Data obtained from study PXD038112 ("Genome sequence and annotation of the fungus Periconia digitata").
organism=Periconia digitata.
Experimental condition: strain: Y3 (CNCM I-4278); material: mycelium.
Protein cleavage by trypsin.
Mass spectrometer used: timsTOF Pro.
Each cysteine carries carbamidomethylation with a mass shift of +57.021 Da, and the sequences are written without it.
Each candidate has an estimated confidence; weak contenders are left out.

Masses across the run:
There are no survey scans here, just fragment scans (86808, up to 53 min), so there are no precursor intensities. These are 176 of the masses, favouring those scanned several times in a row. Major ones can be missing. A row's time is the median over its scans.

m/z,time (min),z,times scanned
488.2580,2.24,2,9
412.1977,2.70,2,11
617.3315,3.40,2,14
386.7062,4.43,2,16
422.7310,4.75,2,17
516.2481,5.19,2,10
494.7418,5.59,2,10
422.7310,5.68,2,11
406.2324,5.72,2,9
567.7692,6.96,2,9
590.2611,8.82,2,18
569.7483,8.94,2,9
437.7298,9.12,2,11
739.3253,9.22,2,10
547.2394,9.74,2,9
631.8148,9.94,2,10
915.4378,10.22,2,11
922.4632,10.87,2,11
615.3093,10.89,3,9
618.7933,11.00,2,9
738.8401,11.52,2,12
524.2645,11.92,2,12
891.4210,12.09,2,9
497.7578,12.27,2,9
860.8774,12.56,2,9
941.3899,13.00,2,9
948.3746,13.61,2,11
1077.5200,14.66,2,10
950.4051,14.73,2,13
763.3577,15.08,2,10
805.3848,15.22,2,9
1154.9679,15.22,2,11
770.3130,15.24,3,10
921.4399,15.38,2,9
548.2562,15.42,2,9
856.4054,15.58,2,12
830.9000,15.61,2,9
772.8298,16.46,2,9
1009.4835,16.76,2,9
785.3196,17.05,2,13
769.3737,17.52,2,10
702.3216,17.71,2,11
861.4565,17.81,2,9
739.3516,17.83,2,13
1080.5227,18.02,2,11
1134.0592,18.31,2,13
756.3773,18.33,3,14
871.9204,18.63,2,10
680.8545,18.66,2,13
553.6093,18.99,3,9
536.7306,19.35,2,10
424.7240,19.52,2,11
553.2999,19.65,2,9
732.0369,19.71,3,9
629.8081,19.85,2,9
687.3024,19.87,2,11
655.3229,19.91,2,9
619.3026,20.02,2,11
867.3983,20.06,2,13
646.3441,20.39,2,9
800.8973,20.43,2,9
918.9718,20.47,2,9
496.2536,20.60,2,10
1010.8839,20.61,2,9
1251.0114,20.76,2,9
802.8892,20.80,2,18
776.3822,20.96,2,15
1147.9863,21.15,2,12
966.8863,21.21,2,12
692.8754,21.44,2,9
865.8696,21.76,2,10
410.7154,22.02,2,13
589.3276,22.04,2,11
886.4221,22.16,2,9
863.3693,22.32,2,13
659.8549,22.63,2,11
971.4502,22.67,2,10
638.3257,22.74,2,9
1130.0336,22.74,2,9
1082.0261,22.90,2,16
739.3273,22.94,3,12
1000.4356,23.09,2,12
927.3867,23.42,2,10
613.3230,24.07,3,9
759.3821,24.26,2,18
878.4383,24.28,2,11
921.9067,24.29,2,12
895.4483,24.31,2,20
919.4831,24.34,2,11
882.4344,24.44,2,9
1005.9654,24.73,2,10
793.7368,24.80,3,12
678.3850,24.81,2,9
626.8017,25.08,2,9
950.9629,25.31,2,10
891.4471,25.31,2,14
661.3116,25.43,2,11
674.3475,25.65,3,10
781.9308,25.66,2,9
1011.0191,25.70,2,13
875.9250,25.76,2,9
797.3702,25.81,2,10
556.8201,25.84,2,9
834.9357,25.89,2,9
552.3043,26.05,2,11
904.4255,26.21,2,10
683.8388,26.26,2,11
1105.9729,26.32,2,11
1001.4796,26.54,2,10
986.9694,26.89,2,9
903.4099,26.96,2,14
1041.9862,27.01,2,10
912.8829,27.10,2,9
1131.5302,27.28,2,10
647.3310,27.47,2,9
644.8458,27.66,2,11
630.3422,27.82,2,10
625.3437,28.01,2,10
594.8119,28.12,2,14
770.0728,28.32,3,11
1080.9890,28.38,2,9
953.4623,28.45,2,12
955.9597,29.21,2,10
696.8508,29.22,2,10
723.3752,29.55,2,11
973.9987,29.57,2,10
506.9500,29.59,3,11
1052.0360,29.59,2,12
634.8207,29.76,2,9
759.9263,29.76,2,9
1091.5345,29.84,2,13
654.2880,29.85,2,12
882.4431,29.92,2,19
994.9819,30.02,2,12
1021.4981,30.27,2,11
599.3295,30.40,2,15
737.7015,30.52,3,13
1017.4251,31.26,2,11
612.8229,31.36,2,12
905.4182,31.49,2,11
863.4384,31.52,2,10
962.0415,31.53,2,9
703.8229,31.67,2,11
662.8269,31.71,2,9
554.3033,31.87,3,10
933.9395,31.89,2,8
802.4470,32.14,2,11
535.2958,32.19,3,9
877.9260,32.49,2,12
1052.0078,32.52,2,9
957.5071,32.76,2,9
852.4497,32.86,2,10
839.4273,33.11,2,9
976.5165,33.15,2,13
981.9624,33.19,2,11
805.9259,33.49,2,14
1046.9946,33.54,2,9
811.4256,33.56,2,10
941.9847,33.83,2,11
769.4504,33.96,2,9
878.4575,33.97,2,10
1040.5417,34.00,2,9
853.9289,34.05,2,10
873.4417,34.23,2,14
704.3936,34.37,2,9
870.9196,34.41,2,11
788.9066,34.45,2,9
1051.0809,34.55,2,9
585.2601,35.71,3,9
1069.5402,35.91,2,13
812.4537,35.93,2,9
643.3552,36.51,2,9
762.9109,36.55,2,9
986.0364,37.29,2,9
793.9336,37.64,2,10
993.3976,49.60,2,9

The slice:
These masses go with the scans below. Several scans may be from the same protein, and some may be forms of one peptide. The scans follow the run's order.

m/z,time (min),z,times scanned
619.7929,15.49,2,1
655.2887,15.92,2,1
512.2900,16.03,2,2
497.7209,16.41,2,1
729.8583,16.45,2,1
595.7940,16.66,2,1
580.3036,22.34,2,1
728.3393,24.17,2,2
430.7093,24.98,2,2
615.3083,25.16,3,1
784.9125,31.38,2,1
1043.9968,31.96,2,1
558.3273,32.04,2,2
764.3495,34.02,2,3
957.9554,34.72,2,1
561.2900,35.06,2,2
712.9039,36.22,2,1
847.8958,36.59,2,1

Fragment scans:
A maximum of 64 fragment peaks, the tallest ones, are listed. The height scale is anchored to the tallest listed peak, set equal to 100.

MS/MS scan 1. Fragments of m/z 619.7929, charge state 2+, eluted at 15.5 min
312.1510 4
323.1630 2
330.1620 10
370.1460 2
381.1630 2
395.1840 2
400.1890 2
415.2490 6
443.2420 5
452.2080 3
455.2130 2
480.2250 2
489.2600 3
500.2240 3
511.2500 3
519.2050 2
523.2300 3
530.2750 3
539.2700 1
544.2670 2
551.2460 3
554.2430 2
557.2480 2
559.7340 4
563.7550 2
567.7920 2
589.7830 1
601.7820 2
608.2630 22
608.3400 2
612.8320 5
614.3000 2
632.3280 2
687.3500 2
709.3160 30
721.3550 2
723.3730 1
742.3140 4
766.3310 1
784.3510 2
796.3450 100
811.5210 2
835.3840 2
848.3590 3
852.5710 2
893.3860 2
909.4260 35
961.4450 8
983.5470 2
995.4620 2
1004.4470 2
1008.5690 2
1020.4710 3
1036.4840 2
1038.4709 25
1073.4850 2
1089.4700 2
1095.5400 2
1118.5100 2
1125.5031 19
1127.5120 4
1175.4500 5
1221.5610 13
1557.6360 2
Ranked matches:
* LSEISTGASDMK | firm, 99%
From: PKS/mFAS DH domain-containing protein (PDIGIT_LOCUS13723, A0A9W4UUF0)
Matched peaks: 312.1510 (b(3)-H2O), 330.1620 (b(3)), 415.2490 (a(4)), 443.2420 (b(4)), 455.2130 (y(9) 2+), 530.2750 (b(5)), 551.2460 (y(5)), 554.2430 (y(11)-H2O 2+), 608.2630 (y(6)), 709.3160 (y(7)), 796.3450 (y(8)), 909.4260 (y(9)), 961.4450 (b(10)), 1020.4710 (y(10)-H2O), 1038.4709 (y(10)), 1125.5031 (y(11))

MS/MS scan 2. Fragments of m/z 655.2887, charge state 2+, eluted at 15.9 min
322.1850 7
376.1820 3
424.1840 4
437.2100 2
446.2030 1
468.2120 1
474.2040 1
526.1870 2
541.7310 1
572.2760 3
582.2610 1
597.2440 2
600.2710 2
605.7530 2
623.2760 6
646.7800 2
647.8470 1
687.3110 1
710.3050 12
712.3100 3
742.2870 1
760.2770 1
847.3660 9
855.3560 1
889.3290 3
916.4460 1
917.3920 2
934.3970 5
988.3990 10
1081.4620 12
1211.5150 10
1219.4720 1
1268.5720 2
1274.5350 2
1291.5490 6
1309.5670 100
Ranked matches:
* VEFSHSADDFR | firm, 99%
From: L-arabinitol 4-dehydrogenase (PDIGIT_LOCUS12499, A0A9W4US47)
Matched peaks: 322.1850 (y(2)), 376.1820 (b(3)), 424.1840 (y(7) 2+), 437.2100 (y(3)), 572.2760 (a(5)), 582.2610 (b(5)-H2O), 597.2440 (y(10)-NH3 2+), 600.2710 (b(5)), 605.7530 (y(10) 2+), 623.2760 (y(5)), 646.7800 (precursor-NH3 2+), 687.3110 (b(6)), 710.3050 (y(6)), 847.3660 (y(7)), 855.3560 (b(8)-H2O), 934.3970 (y(8)), 988.3990 (b(9)), 1081.4620 (y(9)), 1309.5670 (precursor)

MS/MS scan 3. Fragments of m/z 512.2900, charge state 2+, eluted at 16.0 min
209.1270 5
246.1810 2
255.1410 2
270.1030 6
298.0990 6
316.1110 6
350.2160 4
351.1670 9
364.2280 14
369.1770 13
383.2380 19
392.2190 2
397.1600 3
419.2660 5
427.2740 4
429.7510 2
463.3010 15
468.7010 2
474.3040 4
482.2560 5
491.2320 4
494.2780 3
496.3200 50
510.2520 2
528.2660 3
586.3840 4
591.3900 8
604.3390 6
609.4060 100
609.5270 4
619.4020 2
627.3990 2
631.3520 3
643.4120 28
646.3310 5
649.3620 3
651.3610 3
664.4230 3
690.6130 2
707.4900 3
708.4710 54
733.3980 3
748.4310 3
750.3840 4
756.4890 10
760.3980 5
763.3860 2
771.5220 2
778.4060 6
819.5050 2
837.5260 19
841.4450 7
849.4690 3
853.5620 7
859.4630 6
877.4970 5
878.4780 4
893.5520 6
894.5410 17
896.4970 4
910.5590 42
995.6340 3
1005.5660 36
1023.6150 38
Ranked matches:
* EGEVLLHVK | firm, 99%
From: L-arabinitol 4-dehydrogenase (PDIGIT_LOCUS12499, A0A9W4US47)
Matched peaks: 246.1810 (y(2)), 298.0990 (b(3)-H2O), 316.1110 (b(3)), 350.2160 (int LHV), 383.2380 (y(3)), 419.2660 (y(7) 2+), 463.3010 (int VLLH), 496.3200 (y(4)), 510.2520 (b(5)-H2O), 528.2660 (b(5)), 609.4060 (y(5)), 708.4710 (y(6)), 760.3980 (b(7)-H2O), 778.4060 (b(7)), 819.5050 (y(7)-H2O), 837.5260 (y(7)), 859.4630 (b(8)-H2O), 877.4970 (y(8)-NH3), 894.5410 (y(8))

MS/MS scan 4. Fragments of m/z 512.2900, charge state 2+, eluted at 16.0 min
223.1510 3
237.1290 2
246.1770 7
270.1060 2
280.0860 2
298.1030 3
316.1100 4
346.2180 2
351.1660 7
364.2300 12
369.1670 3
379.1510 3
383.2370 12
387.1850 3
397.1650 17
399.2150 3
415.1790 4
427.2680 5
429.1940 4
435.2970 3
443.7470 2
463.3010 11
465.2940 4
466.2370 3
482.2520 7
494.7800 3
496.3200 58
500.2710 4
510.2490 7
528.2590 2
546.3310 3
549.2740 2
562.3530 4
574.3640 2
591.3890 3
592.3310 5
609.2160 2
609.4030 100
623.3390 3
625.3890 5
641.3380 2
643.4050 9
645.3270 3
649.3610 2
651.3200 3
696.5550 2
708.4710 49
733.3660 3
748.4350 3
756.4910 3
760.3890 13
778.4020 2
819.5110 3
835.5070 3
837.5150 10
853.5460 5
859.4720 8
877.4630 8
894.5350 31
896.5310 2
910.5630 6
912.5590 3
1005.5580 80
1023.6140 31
The same precursor as scan 3 and at about the same time. Recurring here: that scan's b(7), y(2), y(3), y(4), y(5), y(6), y(7) and y(8).
Ranked matches:
* EGEVLLHVK | firm, 99%
From: L-arabinitol 4-dehydrogenase (PDIGIT_LOCUS12499, A0A9W4US47)
Matched peaks: 246.1770 (y(2)), 298.1030 (b(3)-H2O), 316.1100 (b(3)), 364.2300 (int LLH), 383.2370 (y(3)), 387.1850 (a(4)), 397.1650 (b(4)-H2O), 415.1790 (b(4)), 463.3010 (int VLLH), 496.3200 (y(4)), 500.2710 (a(5)), 510.2490 (b(5)-H2O), 528.2590 (b(5)), 609.4030 (y(5)), 623.3390 (b(6)-H2O), 641.3380 (b(6)), 708.4710 (y(6)), 760.3890 (b(7)-H2O), 778.4020 (b(7)), 819.5110 (y(7)-H2O), 837.5150 (y(7)), 859.4720 (b(8)-H2O), 877.4630 (b(8)), 894.5350 (y(8))

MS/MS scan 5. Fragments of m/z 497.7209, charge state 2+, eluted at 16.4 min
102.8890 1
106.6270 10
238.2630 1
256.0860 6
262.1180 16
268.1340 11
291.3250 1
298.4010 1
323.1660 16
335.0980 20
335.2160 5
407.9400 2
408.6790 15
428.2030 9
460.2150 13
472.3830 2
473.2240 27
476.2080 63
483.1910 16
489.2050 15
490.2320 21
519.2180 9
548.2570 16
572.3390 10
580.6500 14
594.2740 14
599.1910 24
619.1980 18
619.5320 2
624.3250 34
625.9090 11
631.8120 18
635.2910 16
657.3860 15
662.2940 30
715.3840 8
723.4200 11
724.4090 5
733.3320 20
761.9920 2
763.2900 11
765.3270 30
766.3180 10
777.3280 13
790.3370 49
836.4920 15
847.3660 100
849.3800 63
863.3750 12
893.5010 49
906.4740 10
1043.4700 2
Ranked matches:
* FGGAWEGDR | firm, 99%
From: Maintenance of mitochondrial morphology protein 1 (MMM1, A0A9W4UEX6)
Matched peaks: 262.1180 (b(3)), 476.2080 (y(4)), 489.2050 (precursor-NH3 2+), 662.2940 (y(5)), 733.3320 (y(6)), 790.3370 (y(7)), 847.3660 (y(8))

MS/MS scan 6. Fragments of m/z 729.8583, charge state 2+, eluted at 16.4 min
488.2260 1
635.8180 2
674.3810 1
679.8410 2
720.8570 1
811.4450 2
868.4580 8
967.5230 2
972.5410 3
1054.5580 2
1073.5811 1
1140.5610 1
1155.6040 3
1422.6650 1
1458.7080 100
Ranked matches:
* TSDTSVGHELLGSR | firm, 99%
From: PKS/mFAS DH domain-containing protein (PDIGIT_LOCUS13723, A0A9W4UUF0)
Matched peaks: 635.8180 (y(12) 2+), 674.3810 (y(6)), 720.8570 (precursor-H2O 2+), 811.4450 (y(7)), 868.4580 (y(8)), 967.5230 (y(9)), 1054.5580 (y(10)), 1140.5610 (b(11)), 1155.6040 (y(11)), 1458.7080 (precursor)

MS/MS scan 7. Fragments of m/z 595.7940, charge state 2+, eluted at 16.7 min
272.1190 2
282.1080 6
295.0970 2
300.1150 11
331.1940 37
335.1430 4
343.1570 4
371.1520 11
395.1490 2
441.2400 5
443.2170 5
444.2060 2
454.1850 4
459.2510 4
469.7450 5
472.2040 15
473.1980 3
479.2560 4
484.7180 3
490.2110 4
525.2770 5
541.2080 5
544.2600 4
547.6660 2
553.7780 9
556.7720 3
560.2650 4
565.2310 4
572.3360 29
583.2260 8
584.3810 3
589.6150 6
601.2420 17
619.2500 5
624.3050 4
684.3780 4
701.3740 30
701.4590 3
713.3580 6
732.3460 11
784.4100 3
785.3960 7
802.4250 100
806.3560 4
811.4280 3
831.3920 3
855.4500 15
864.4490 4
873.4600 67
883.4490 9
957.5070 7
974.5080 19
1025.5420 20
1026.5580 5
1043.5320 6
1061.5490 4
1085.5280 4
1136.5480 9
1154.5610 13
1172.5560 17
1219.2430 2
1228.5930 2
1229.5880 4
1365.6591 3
Ranked matches:
* [+42.0106]-SSTATELQPSK | firm, 99%
From: L-arabinitol 4-dehydrogenase (PDIGIT_LOCUS12499, A0A9W4US47)
Matched peaks: 300.1150 (b(3)-H2O), 331.1940 (y(3)), 371.1520 (b(4)-H2O), 441.2400 (y(4)-H2O), 459.2510 (y(4)), 472.2040 (b(5)-H2O), 490.2110 (b(5)), 572.3360 (y(5)), 601.2420 (b(6)-H2O), 619.2500 (b(6)), 701.3740 (y(6)), 732.3460 (b(7)), 784.4100 (y(7)-H2O), 785.3960 (y(7)-NH3), 802.4250 (y(7)), 855.4500 (y(8)-H2O), 873.4600 (y(8)), 974.5080 (y(9)), 1043.5320 (y(10)-H2O), 1061.5490 (y(10))

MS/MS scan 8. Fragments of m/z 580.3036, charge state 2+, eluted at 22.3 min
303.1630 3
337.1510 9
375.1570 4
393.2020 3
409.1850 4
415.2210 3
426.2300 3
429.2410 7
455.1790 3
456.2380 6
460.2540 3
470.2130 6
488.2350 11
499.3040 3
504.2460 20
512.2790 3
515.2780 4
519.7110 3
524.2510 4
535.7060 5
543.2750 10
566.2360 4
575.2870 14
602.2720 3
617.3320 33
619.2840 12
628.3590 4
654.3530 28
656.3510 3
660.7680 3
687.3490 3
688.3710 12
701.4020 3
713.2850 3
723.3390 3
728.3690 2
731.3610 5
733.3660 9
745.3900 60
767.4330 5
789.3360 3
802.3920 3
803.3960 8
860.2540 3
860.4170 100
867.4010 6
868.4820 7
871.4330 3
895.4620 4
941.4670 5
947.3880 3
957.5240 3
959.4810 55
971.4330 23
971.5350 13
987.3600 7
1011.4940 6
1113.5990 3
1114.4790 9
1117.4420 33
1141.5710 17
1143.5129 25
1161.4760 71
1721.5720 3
Ranked matches:
* SLVDGALGNASR | firm, 99%
From: PKS/mFAS DH domain-containing protein (PDIGIT_LOCUS13723, A0A9W4UUF0)
Matched peaks: 415.2210 (b(4)), 504.2460 (y(5)), 515.2780 (a(6)), 543.2750 (b(6)), 617.3320 (y(6)), 628.3590 (a(7)), 656.3510 (b(7)), 688.3710 (y(7)), 728.3690 (y(8)-NH3), 745.3900 (y(8)), 860.4170 (y(9)), 941.4670 (y(10)-H2O), 959.4810 (y(10))

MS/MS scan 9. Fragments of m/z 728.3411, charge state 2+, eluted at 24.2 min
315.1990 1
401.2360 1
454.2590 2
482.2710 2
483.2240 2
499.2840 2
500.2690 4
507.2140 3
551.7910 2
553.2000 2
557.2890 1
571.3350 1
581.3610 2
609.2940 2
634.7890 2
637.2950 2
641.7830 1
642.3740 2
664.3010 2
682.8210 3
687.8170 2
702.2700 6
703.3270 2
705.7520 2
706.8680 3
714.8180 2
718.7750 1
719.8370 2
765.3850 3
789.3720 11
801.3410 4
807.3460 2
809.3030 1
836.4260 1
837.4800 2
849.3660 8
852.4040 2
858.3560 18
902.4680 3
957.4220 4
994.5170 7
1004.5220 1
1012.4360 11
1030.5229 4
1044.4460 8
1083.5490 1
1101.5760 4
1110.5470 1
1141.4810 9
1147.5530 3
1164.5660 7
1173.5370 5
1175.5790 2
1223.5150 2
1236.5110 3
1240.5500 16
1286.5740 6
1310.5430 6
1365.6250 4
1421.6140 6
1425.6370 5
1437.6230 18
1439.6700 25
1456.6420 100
Ranked matches: no confident match

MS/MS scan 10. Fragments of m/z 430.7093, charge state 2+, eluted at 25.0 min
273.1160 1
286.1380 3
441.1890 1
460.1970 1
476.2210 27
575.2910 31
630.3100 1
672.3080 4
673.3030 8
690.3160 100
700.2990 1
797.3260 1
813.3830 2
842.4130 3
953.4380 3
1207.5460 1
Ranked matches:
* GLDVWDR | good, 85%
From: NADH dehydrogenase [ubiquinone] 1 alpha subcomplex subunit 1 (PDIGIT_LOCUS3648, A0A9W4XJB6)
Matched peaks: 273.1160 (y(2)-NH3), 286.1380 (b(3)), 476.2210 (y(3)), 575.2910 (y(4)), 672.3080 (y(5)-H2O), 673.3030 (y(5)-NH3), 690.3160 (y(5))

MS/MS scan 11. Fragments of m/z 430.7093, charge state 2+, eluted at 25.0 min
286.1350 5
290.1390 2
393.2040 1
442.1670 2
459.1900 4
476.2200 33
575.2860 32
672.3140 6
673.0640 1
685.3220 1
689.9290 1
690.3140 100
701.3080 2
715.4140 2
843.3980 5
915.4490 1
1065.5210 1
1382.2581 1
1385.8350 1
Same precursor as scan 10 and at about the same time. Recurring here: scan 10's b(3), y(3), y(4) and y(5).
Ranked matches:
* GLDVWDR | fair, 70%
From: NADH dehydrogenase [ubiquinone] 1 alpha subcomplex subunit 1 (PDIGIT_LOCUS3648, A0A9W4XJB6), if the peptide is right
Matched peaks: 286.1350 (b(3)), 393.2040 (y(6)-H2O 2+), 459.1900 (y(3)-NH3), 476.2200 (y(3)), 575.2860 (y(4)), 672.3140 (y(5)-H2O), 690.3140 (y(5))

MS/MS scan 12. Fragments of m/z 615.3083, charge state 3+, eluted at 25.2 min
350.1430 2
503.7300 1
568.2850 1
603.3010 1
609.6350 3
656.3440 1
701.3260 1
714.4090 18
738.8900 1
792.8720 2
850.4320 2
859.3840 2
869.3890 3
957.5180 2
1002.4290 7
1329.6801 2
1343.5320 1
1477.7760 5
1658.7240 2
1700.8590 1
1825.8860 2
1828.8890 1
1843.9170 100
Ranked matches:
* [+42.0106]-TSHFVSWDKPAAGSAIK | good, 90%
From: PKS/mFAS DH domain-containing protein (PDIGIT_LOCUS13723, A0A9W4UUF0)
Matched peaks: 350.1430 (b(3)-H2O), 609.6350 (precursor-NH3 3+), 656.3440 (y(13)-H2O 2+), 701.3260 (b(6)), 714.4090 (y(8)), 738.8900 (y(14) 2+), 792.8720 (b(15) 2+), 869.3890 (b(7)-H2O), 957.5180 (y(10)), 1002.4290 (b(8)), 1700.8590 (y(16)), 1843.9170 (precursor)

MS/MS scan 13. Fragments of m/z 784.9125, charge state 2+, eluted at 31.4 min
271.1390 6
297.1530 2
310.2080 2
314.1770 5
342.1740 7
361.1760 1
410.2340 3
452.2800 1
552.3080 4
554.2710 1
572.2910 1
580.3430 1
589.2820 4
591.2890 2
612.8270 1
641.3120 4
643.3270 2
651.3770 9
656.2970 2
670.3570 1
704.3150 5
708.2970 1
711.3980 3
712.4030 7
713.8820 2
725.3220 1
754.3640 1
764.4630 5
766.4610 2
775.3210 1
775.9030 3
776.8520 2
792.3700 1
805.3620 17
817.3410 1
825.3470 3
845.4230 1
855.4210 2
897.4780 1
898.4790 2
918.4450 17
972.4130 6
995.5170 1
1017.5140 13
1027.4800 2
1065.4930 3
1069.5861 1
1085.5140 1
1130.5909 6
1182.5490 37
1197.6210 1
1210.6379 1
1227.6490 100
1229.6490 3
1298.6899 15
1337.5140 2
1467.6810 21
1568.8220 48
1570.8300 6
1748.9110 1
Ranked matches:
* AAGAAPLVITDIDEGR | firm, 99%
From: L-arabinitol 4-dehydrogenase (PDIGIT_LOCUS12499, A0A9W4US47)
Matched peaks: 271.1390 (b(4)), 297.1530 (int GAAP), 310.2080 (int PLV), 314.1770 (a(5)), 342.1740 (b(5)), 361.1760 (y(3)), 552.3080 (b(7)), 589.2820 (y(5)), 651.3770 (b(8)), 704.3150 (y(6)), 713.8820 (y(14) 2+), 764.4630 (b(9)), 775.9030 (precursor-H2O 2+), 805.3620 (y(7)), 918.4450 (y(8)), 1017.5140 (y(9)), 1130.5909 (y(10)), 1227.6490 (y(11)), 1298.6899 (y(12)), 1568.8220 (precursor)

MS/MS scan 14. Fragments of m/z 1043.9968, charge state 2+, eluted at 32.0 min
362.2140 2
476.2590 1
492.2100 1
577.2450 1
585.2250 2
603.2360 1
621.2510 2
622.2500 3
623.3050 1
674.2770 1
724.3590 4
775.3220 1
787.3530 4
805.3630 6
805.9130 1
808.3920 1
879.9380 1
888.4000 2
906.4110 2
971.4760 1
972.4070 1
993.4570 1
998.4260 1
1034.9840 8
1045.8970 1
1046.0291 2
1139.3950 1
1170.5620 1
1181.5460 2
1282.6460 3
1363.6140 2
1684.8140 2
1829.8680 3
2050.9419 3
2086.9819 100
Ranked matches:
* EQFSEALTTENITNFSQK | good, 90%
From: J domain-containing protein (PDIGIT_LOCUS3826, A0A9W4U7C7)
Matched peaks: 492.2100 (b(4)), 603.2360 (b(5)-H2O), 621.2510 (b(5)), 623.3050 (y(5)), 674.2770 (b(6)-H2O), 724.3590 (y(6)), 787.3530 (b(7)-H2O), 805.3630 (b(7)), 888.4000 (b(8)-H2O), 906.4110 (b(8)), 1034.9840 (precursor-H2O 2+), 1181.5460 (y(10)), 1282.6460 (y(11)), 1363.6140 (b(12)), 1829.8680 (y(16)), 2086.9819 (precursor)

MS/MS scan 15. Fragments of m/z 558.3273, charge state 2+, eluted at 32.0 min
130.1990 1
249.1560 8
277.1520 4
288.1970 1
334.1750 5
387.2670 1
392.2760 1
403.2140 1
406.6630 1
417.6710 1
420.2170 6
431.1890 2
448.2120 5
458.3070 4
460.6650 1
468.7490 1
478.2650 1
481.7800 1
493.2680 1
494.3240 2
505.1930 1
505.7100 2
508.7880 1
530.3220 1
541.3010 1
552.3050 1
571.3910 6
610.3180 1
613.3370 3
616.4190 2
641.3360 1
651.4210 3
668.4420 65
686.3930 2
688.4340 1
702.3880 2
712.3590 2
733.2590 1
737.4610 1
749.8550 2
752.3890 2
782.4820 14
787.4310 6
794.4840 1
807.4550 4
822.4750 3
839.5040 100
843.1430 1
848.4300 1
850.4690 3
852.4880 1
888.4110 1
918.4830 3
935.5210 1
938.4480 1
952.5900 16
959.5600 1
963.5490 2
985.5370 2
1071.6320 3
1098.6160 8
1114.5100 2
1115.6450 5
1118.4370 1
Ranked matches:
* YLGNPLAVIR | firm, 99%
From: Phenazine biosynthesis-like protein (PDIGIT_LOCUS9065, A0A9W4XWG6)
Matched peaks: 249.1560 (a(2)), 277.1520 (b(2)), 288.1970 (y(2)), 334.1750 (b(3)), 387.2670 (y(3)), 431.1890 (b(4)-NH3), 448.2120 (b(4)), 458.3070 (y(4)), 571.3910 (y(5)), 641.3360 (b(6)-NH3), 651.4210 (y(6)-NH3), 668.4420 (y(6)), 712.3590 (b(7)-NH3), 782.4820 (y(7)), 822.4750 (y(8)-NH3), 839.5040 (y(8)), 952.5900 (y(9)), 1115.6450 (precursor)

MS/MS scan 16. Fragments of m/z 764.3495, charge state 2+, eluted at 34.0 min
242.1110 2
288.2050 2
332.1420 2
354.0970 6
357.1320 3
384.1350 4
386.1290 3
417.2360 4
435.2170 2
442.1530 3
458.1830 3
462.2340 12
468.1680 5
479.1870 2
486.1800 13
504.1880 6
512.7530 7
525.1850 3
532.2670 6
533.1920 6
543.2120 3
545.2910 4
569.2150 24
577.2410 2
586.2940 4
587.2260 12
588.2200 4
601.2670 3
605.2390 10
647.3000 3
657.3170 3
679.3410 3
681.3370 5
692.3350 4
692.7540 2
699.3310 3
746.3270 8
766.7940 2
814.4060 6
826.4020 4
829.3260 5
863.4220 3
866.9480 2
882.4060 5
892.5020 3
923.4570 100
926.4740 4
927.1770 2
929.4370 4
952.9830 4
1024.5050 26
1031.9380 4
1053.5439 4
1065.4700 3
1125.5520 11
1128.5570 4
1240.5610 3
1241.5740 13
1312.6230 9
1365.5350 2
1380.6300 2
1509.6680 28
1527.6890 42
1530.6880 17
Ranked matches:
* ESADTTPFFDELR | firm, 99%
From: PKS/mFAS DH domain-containing protein (PDIGIT_LOCUS13723, A0A9W4UUF0)
Matched peaks: 288.2050 (y(2)), 417.2360 (y(3)), 462.2340 (y(7) 2+), 486.1800 (b(5)-H2O), 504.1880 (b(5)), 512.7530 (y(8) 2+), 532.2670 (y(4)), 577.2410 (a(6)), 587.2260 (b(6)-H2O), 605.2390 (b(6)), 647.3000 (y(11)-H2O 2+), 679.3410 (y(5)), 826.4020 (y(6)), 923.4570 (y(7)), 1024.5050 (y(8)), 1125.5520 (y(9)), 1240.5610 (y(10)), 1380.6300 (y(12)-H2O), 1527.6890 (precursor)

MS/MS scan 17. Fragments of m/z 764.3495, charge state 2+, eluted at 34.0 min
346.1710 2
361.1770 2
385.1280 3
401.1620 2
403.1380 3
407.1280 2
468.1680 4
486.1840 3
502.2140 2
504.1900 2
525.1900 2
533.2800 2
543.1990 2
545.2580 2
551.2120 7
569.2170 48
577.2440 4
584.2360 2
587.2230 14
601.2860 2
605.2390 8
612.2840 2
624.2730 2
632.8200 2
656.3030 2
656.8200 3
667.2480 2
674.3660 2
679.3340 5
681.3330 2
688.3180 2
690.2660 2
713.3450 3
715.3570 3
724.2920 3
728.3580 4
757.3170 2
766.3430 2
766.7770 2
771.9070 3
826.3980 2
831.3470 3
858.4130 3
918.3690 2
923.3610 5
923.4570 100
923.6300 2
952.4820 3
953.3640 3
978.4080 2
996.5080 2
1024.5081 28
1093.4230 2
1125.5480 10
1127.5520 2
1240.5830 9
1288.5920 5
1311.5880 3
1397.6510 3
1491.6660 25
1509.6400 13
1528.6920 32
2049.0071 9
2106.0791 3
Same precursor as scan 16 and at about the same time. The peaks in common include scan 16's b(5), b(6), y(5), y(6), y(7), y(8), y(9) and y(10).
Ranked matches:
* ESADTTPFFDELR | firm, 99%
From: PKS/mFAS DH domain-containing protein (PDIGIT_LOCUS13723, A0A9W4UUF0)
Matched peaks: 346.1710 (int TPF), 385.1280 (b(4)-H2O), 403.1380 (b(4)), 486.1840 (b(5)-H2O), 504.1900 (b(5)), 577.2440 (a(6)), 587.2230 (b(6)-H2O), 605.2390 (b(6)), 612.2840 (y(10)-NH3 2+), 656.3030 (y(11) 2+), 679.3340 (y(5)), 826.3980 (y(6)), 831.3470 (b(8)-H2O), 923.4570 (y(7)), 978.4080 (b(9)-H2O), 1024.5081 (y(8)), 1093.4230 (b(10)-H2O), 1125.5480 (y(9)), 1240.5830 (y(10)), 1311.5880 (y(11))

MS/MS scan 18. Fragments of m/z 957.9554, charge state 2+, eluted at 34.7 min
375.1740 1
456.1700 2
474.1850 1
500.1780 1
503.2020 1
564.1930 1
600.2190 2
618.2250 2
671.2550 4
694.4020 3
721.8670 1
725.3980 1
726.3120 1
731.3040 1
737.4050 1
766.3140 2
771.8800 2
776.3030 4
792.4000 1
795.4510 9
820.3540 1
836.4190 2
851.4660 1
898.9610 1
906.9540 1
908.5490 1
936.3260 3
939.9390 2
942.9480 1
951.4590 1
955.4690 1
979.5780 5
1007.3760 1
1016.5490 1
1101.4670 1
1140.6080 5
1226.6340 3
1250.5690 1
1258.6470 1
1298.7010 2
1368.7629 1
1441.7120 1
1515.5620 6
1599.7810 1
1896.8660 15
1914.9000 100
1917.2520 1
Ranked matches:
* EDAGTGSASCALTSYLALK | firm, 99%
From: Phenazine biosynthesis-like protein (PDIGIT_LOCUS9065, A0A9W4XWG6)
Matched peaks: 456.1700 (b(5)-H2O), 474.1850 (b(5)), 600.2190 (b(7)-H2O), 618.2250 (b(7)), 671.2550 (b(8)-H2O), 694.4020 (y(6)), 771.8800 (y(15) 2+), 776.3030 (b(9)), 795.4510 (y(7)), 908.5490 (y(8)), 936.3260 (b(10)), 979.5780 (y(9)), 1007.3760 (b(11)), 1226.6340 (y(11)), 1441.7120 (y(14)), 1599.7810 (y(16)), 1914.9000 (precursor)

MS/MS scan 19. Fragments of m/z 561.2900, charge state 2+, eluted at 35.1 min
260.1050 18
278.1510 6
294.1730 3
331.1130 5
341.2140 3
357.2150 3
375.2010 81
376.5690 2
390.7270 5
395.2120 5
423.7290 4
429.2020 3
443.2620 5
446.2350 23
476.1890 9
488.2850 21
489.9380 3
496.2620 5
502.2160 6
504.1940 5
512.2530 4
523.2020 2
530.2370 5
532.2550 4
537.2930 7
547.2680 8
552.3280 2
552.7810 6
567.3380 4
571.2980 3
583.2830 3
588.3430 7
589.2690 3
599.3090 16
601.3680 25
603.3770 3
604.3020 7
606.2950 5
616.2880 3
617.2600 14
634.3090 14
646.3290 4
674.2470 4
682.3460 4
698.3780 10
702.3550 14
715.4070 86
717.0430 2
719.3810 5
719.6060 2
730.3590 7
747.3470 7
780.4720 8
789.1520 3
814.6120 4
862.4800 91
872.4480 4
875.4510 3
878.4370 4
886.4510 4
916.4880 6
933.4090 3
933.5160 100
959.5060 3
Ranked matches:
* GMAFNLIPMK | firm, 99%
From: Phenazine biosynthesis-like protein (PDIGIT_LOCUS9065, A0A9W4XWG6)
Matched peaks: 260.1050 (b(3)), 278.1510 (y(2)), 341.2140 (int NLI), 375.2010 (y(3)), 446.2350 (int AFNL), 488.2850 (y(4)), 504.1940 (b(5)-NH3), 552.7810 (precursor-NH3 2+), 601.3680 (y(5)), 616.2880 (b(6)-H2O), 698.3780 (y(6)-NH3), 715.4070 (y(6)), 730.3590 (b(7)-NH3), 862.4800 (y(7)), 916.4880 (y(8)-NH3), 933.5160 (y(8))

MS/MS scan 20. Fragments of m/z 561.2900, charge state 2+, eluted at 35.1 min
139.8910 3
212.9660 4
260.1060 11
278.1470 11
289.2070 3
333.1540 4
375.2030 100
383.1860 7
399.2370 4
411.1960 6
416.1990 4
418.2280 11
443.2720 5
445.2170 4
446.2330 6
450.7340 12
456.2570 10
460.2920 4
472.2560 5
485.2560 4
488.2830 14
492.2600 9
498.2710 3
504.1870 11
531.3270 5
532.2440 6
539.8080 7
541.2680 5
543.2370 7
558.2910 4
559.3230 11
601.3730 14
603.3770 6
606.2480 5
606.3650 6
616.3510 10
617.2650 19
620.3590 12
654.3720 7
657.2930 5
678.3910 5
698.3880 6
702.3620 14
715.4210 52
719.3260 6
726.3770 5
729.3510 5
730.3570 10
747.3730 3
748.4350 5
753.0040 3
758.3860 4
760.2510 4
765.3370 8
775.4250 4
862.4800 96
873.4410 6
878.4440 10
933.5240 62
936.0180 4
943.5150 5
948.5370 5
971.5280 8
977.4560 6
Same precursor as scan 19 and at about the same time. The peaks in common include scan 19's b(3), y(3), y(4), y(5), y(6), y(7) and y(8).
Ranked matches:
* GMAFNLIPMK | firm, 99%
From: Phenazine biosynthesis-like protein (PDIGIT_LOCUS9065, A0A9W4XWG6)
Matched peaks: 260.1060 (b(3)), 333.1540 (int AFN), 375.2030 (y(3)), 488.2830 (y(4)), 504.1870 (b(5)-NH3), 601.3730 (y(5)), 617.2650 (b(6)-NH3), 698.3880 (y(6)-NH3), 715.4210 (y(6)), 730.3570 (b(7)-NH3), 747.3730 (b(7)), 862.4800 (y(7)), 933.5240 (y(8))

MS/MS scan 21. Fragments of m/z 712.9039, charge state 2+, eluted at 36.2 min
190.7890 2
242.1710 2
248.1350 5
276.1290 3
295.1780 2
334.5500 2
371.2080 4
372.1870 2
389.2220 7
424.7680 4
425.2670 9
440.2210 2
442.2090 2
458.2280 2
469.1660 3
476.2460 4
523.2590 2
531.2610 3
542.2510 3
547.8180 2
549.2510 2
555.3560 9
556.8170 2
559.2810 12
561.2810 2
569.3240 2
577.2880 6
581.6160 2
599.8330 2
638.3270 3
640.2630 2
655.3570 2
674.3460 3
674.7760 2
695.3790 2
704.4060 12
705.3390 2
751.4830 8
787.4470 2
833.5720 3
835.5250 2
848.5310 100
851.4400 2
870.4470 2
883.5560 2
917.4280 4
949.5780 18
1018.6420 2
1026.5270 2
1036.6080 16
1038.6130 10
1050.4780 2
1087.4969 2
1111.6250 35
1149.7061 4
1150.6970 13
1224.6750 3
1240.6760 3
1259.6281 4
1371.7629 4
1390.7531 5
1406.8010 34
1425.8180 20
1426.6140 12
Ranked matches:
* QFLSTPPVPGLLR | firm, 99%
From: L-arabinitol 4-dehydrogenase (PDIGIT_LOCUS12499, A0A9W4US47)
Matched peaks: 248.1350 (a(2)), 276.1290 (b(2)), 371.2080 (b(3)-H2O), 372.1870 (b(3)-NH3), 389.2220 (b(3)), 424.7680 (y(8) 2+), 476.2460 (b(4)), 555.3560 (y(5)), 559.2810 (b(5)-H2O), 577.2880 (b(5)), 674.3460 (b(6)), 704.4060 (precursor-NH3 2+), 751.4830 (y(7)), 848.5310 (y(8)), 949.5780 (y(9)), 1036.6080 (y(10)), 1149.7061 (y(11))

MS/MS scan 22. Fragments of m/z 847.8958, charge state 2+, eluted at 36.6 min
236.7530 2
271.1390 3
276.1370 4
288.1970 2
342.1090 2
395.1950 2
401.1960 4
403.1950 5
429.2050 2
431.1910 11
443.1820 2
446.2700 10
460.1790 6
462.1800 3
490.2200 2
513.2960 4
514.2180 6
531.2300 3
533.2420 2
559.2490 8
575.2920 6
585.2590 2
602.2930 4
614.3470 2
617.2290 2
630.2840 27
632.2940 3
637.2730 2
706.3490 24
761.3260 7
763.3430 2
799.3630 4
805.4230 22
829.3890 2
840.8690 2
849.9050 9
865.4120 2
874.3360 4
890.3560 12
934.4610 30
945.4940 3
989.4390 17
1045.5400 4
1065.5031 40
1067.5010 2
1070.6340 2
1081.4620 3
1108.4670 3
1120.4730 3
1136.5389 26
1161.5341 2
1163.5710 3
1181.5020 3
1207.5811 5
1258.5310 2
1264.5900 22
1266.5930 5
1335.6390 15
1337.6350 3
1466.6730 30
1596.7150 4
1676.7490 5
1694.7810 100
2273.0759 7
Ranked matches:
* VEMAGAAMEVMEGTLR | firm, 99%
From: Phenazine biosynthesis-like protein (PDIGIT_LOCUS9065, A0A9W4XWG6)
Matched peaks: 271.1390 (int AGAA), 288.1970 (y(2)), 431.1910 (b(4)), 446.2700 (y(4)), 559.2490 (b(6)), 602.2930 (a(7)), 630.2840 (b(7)), 706.3490 (y(6)), 761.3260 (b(8)), 805.4230 (y(7)), 890.3560 (b(9)), 934.4610 (y(8)), 989.4390 (b(10)), 1065.5031 (y(9)), 1120.4730 (b(11)), 1136.5389 (y(10)), 1207.5811 (y(11)), 1264.5900 (y(12)), 1335.6390 (y(13)), 1466.6730 (y(14)), 1694.7810 (precursor)

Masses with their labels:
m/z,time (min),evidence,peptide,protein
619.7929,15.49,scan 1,LSEISTGASDMK,PKS/mFAS DH domain-containing protein (A0A9W4UUF0)
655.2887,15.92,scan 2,VEFSHSADDFR,L-arabinitol 4-dehydrogenase (A0A9W4US47)
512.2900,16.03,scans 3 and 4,EGEVLLHVK,L-arabinitol 4-dehydrogenase (A0A9W4US47)
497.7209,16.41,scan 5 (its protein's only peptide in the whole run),FGGAWEGDR,MMM1 (rests on one peptide)
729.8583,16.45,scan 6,TSDTSVGHELLGSR,PKS/mFAS DH domain-containing protein (A0A9W4UUF0)
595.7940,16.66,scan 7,[+42.0106]-SSTATELQPSK,L-arabinitol 4-dehydrogenase (A0A9W4US47)
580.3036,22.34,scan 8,SLVDGALGNASR,PKS/mFAS DH domain-containing protein (A0A9W4UUF0)
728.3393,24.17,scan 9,unknown,-
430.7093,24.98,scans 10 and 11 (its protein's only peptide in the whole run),GLDVWDR,NADH dehydrogenase [ubiquinone] 1 alpha subcomplex subunit 1 (A0A9W4XJB6) (rests on one peptide)
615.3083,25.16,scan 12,[+42.0106]-TSHFVSWDKPAAGSAIK,PKS/mFAS DH domain-containing protein (A0A9W4UUF0)
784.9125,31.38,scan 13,AAGAAPLVITDIDEGR,L-arabinitol 4-dehydrogenase (A0A9W4US47)
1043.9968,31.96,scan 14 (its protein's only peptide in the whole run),EQFSEALTTENITNFSQK,J domain-containing protein (A0A9W4U7C7) (rests on one peptide)
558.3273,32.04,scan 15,YLGNPLAVIR,Phenazine biosynthesis-like protein (A0A9W4XWG6)
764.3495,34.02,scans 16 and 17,ESADTTPFFDELR,PKS/mFAS DH domain-containing protein (A0A9W4UUF0)
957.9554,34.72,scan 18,EDAGTGSASCALTSYLALK,Phenazine biosynthesis-like protein (A0A9W4XWG6)
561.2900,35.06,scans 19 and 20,GMAFNLIPMK,Phenazine biosynthesis-like protein (A0A9W4XWG6)
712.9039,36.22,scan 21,QFLSTPPVPGLLR,L-arabinitol 4-dehydrogenase (A0A9W4US47)
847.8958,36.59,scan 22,VEMAGAAMEVMEGTLR,Phenazine biosynthesis-like protein (A0A9W4XWG6)

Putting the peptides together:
- Scans 1, 6, 8, 12, 16 and 17: 5 peptides of PKS/mFAS DH domain-containing protein (PDIGIT_LOCUS13723, A0A9W4UUF0). These scans cover residues 2-18, 71-84, 248-259, 614-626 and 845-856 of its 856 residues.
- Scans 2, 3, 4, 7, 13 and 21: 5 peptides of L-arabinitol 4-dehydrogenase (PDIGIT_LOCUS12499, A0A9W4US47). These scans cover residues 2-12, 45-53, 131-143, 207-222 and 238-248 of its 370 residues.
- Scans 15, 18, 19, 20 and 22: 4 peptides of Phenazine biosynthesis-like protein (PDIGIT_LOCUS9065, A0A9W4XWG6). These scans cover residues 16-25, 167-176, 238-256 and 297-312 of its 314 residues.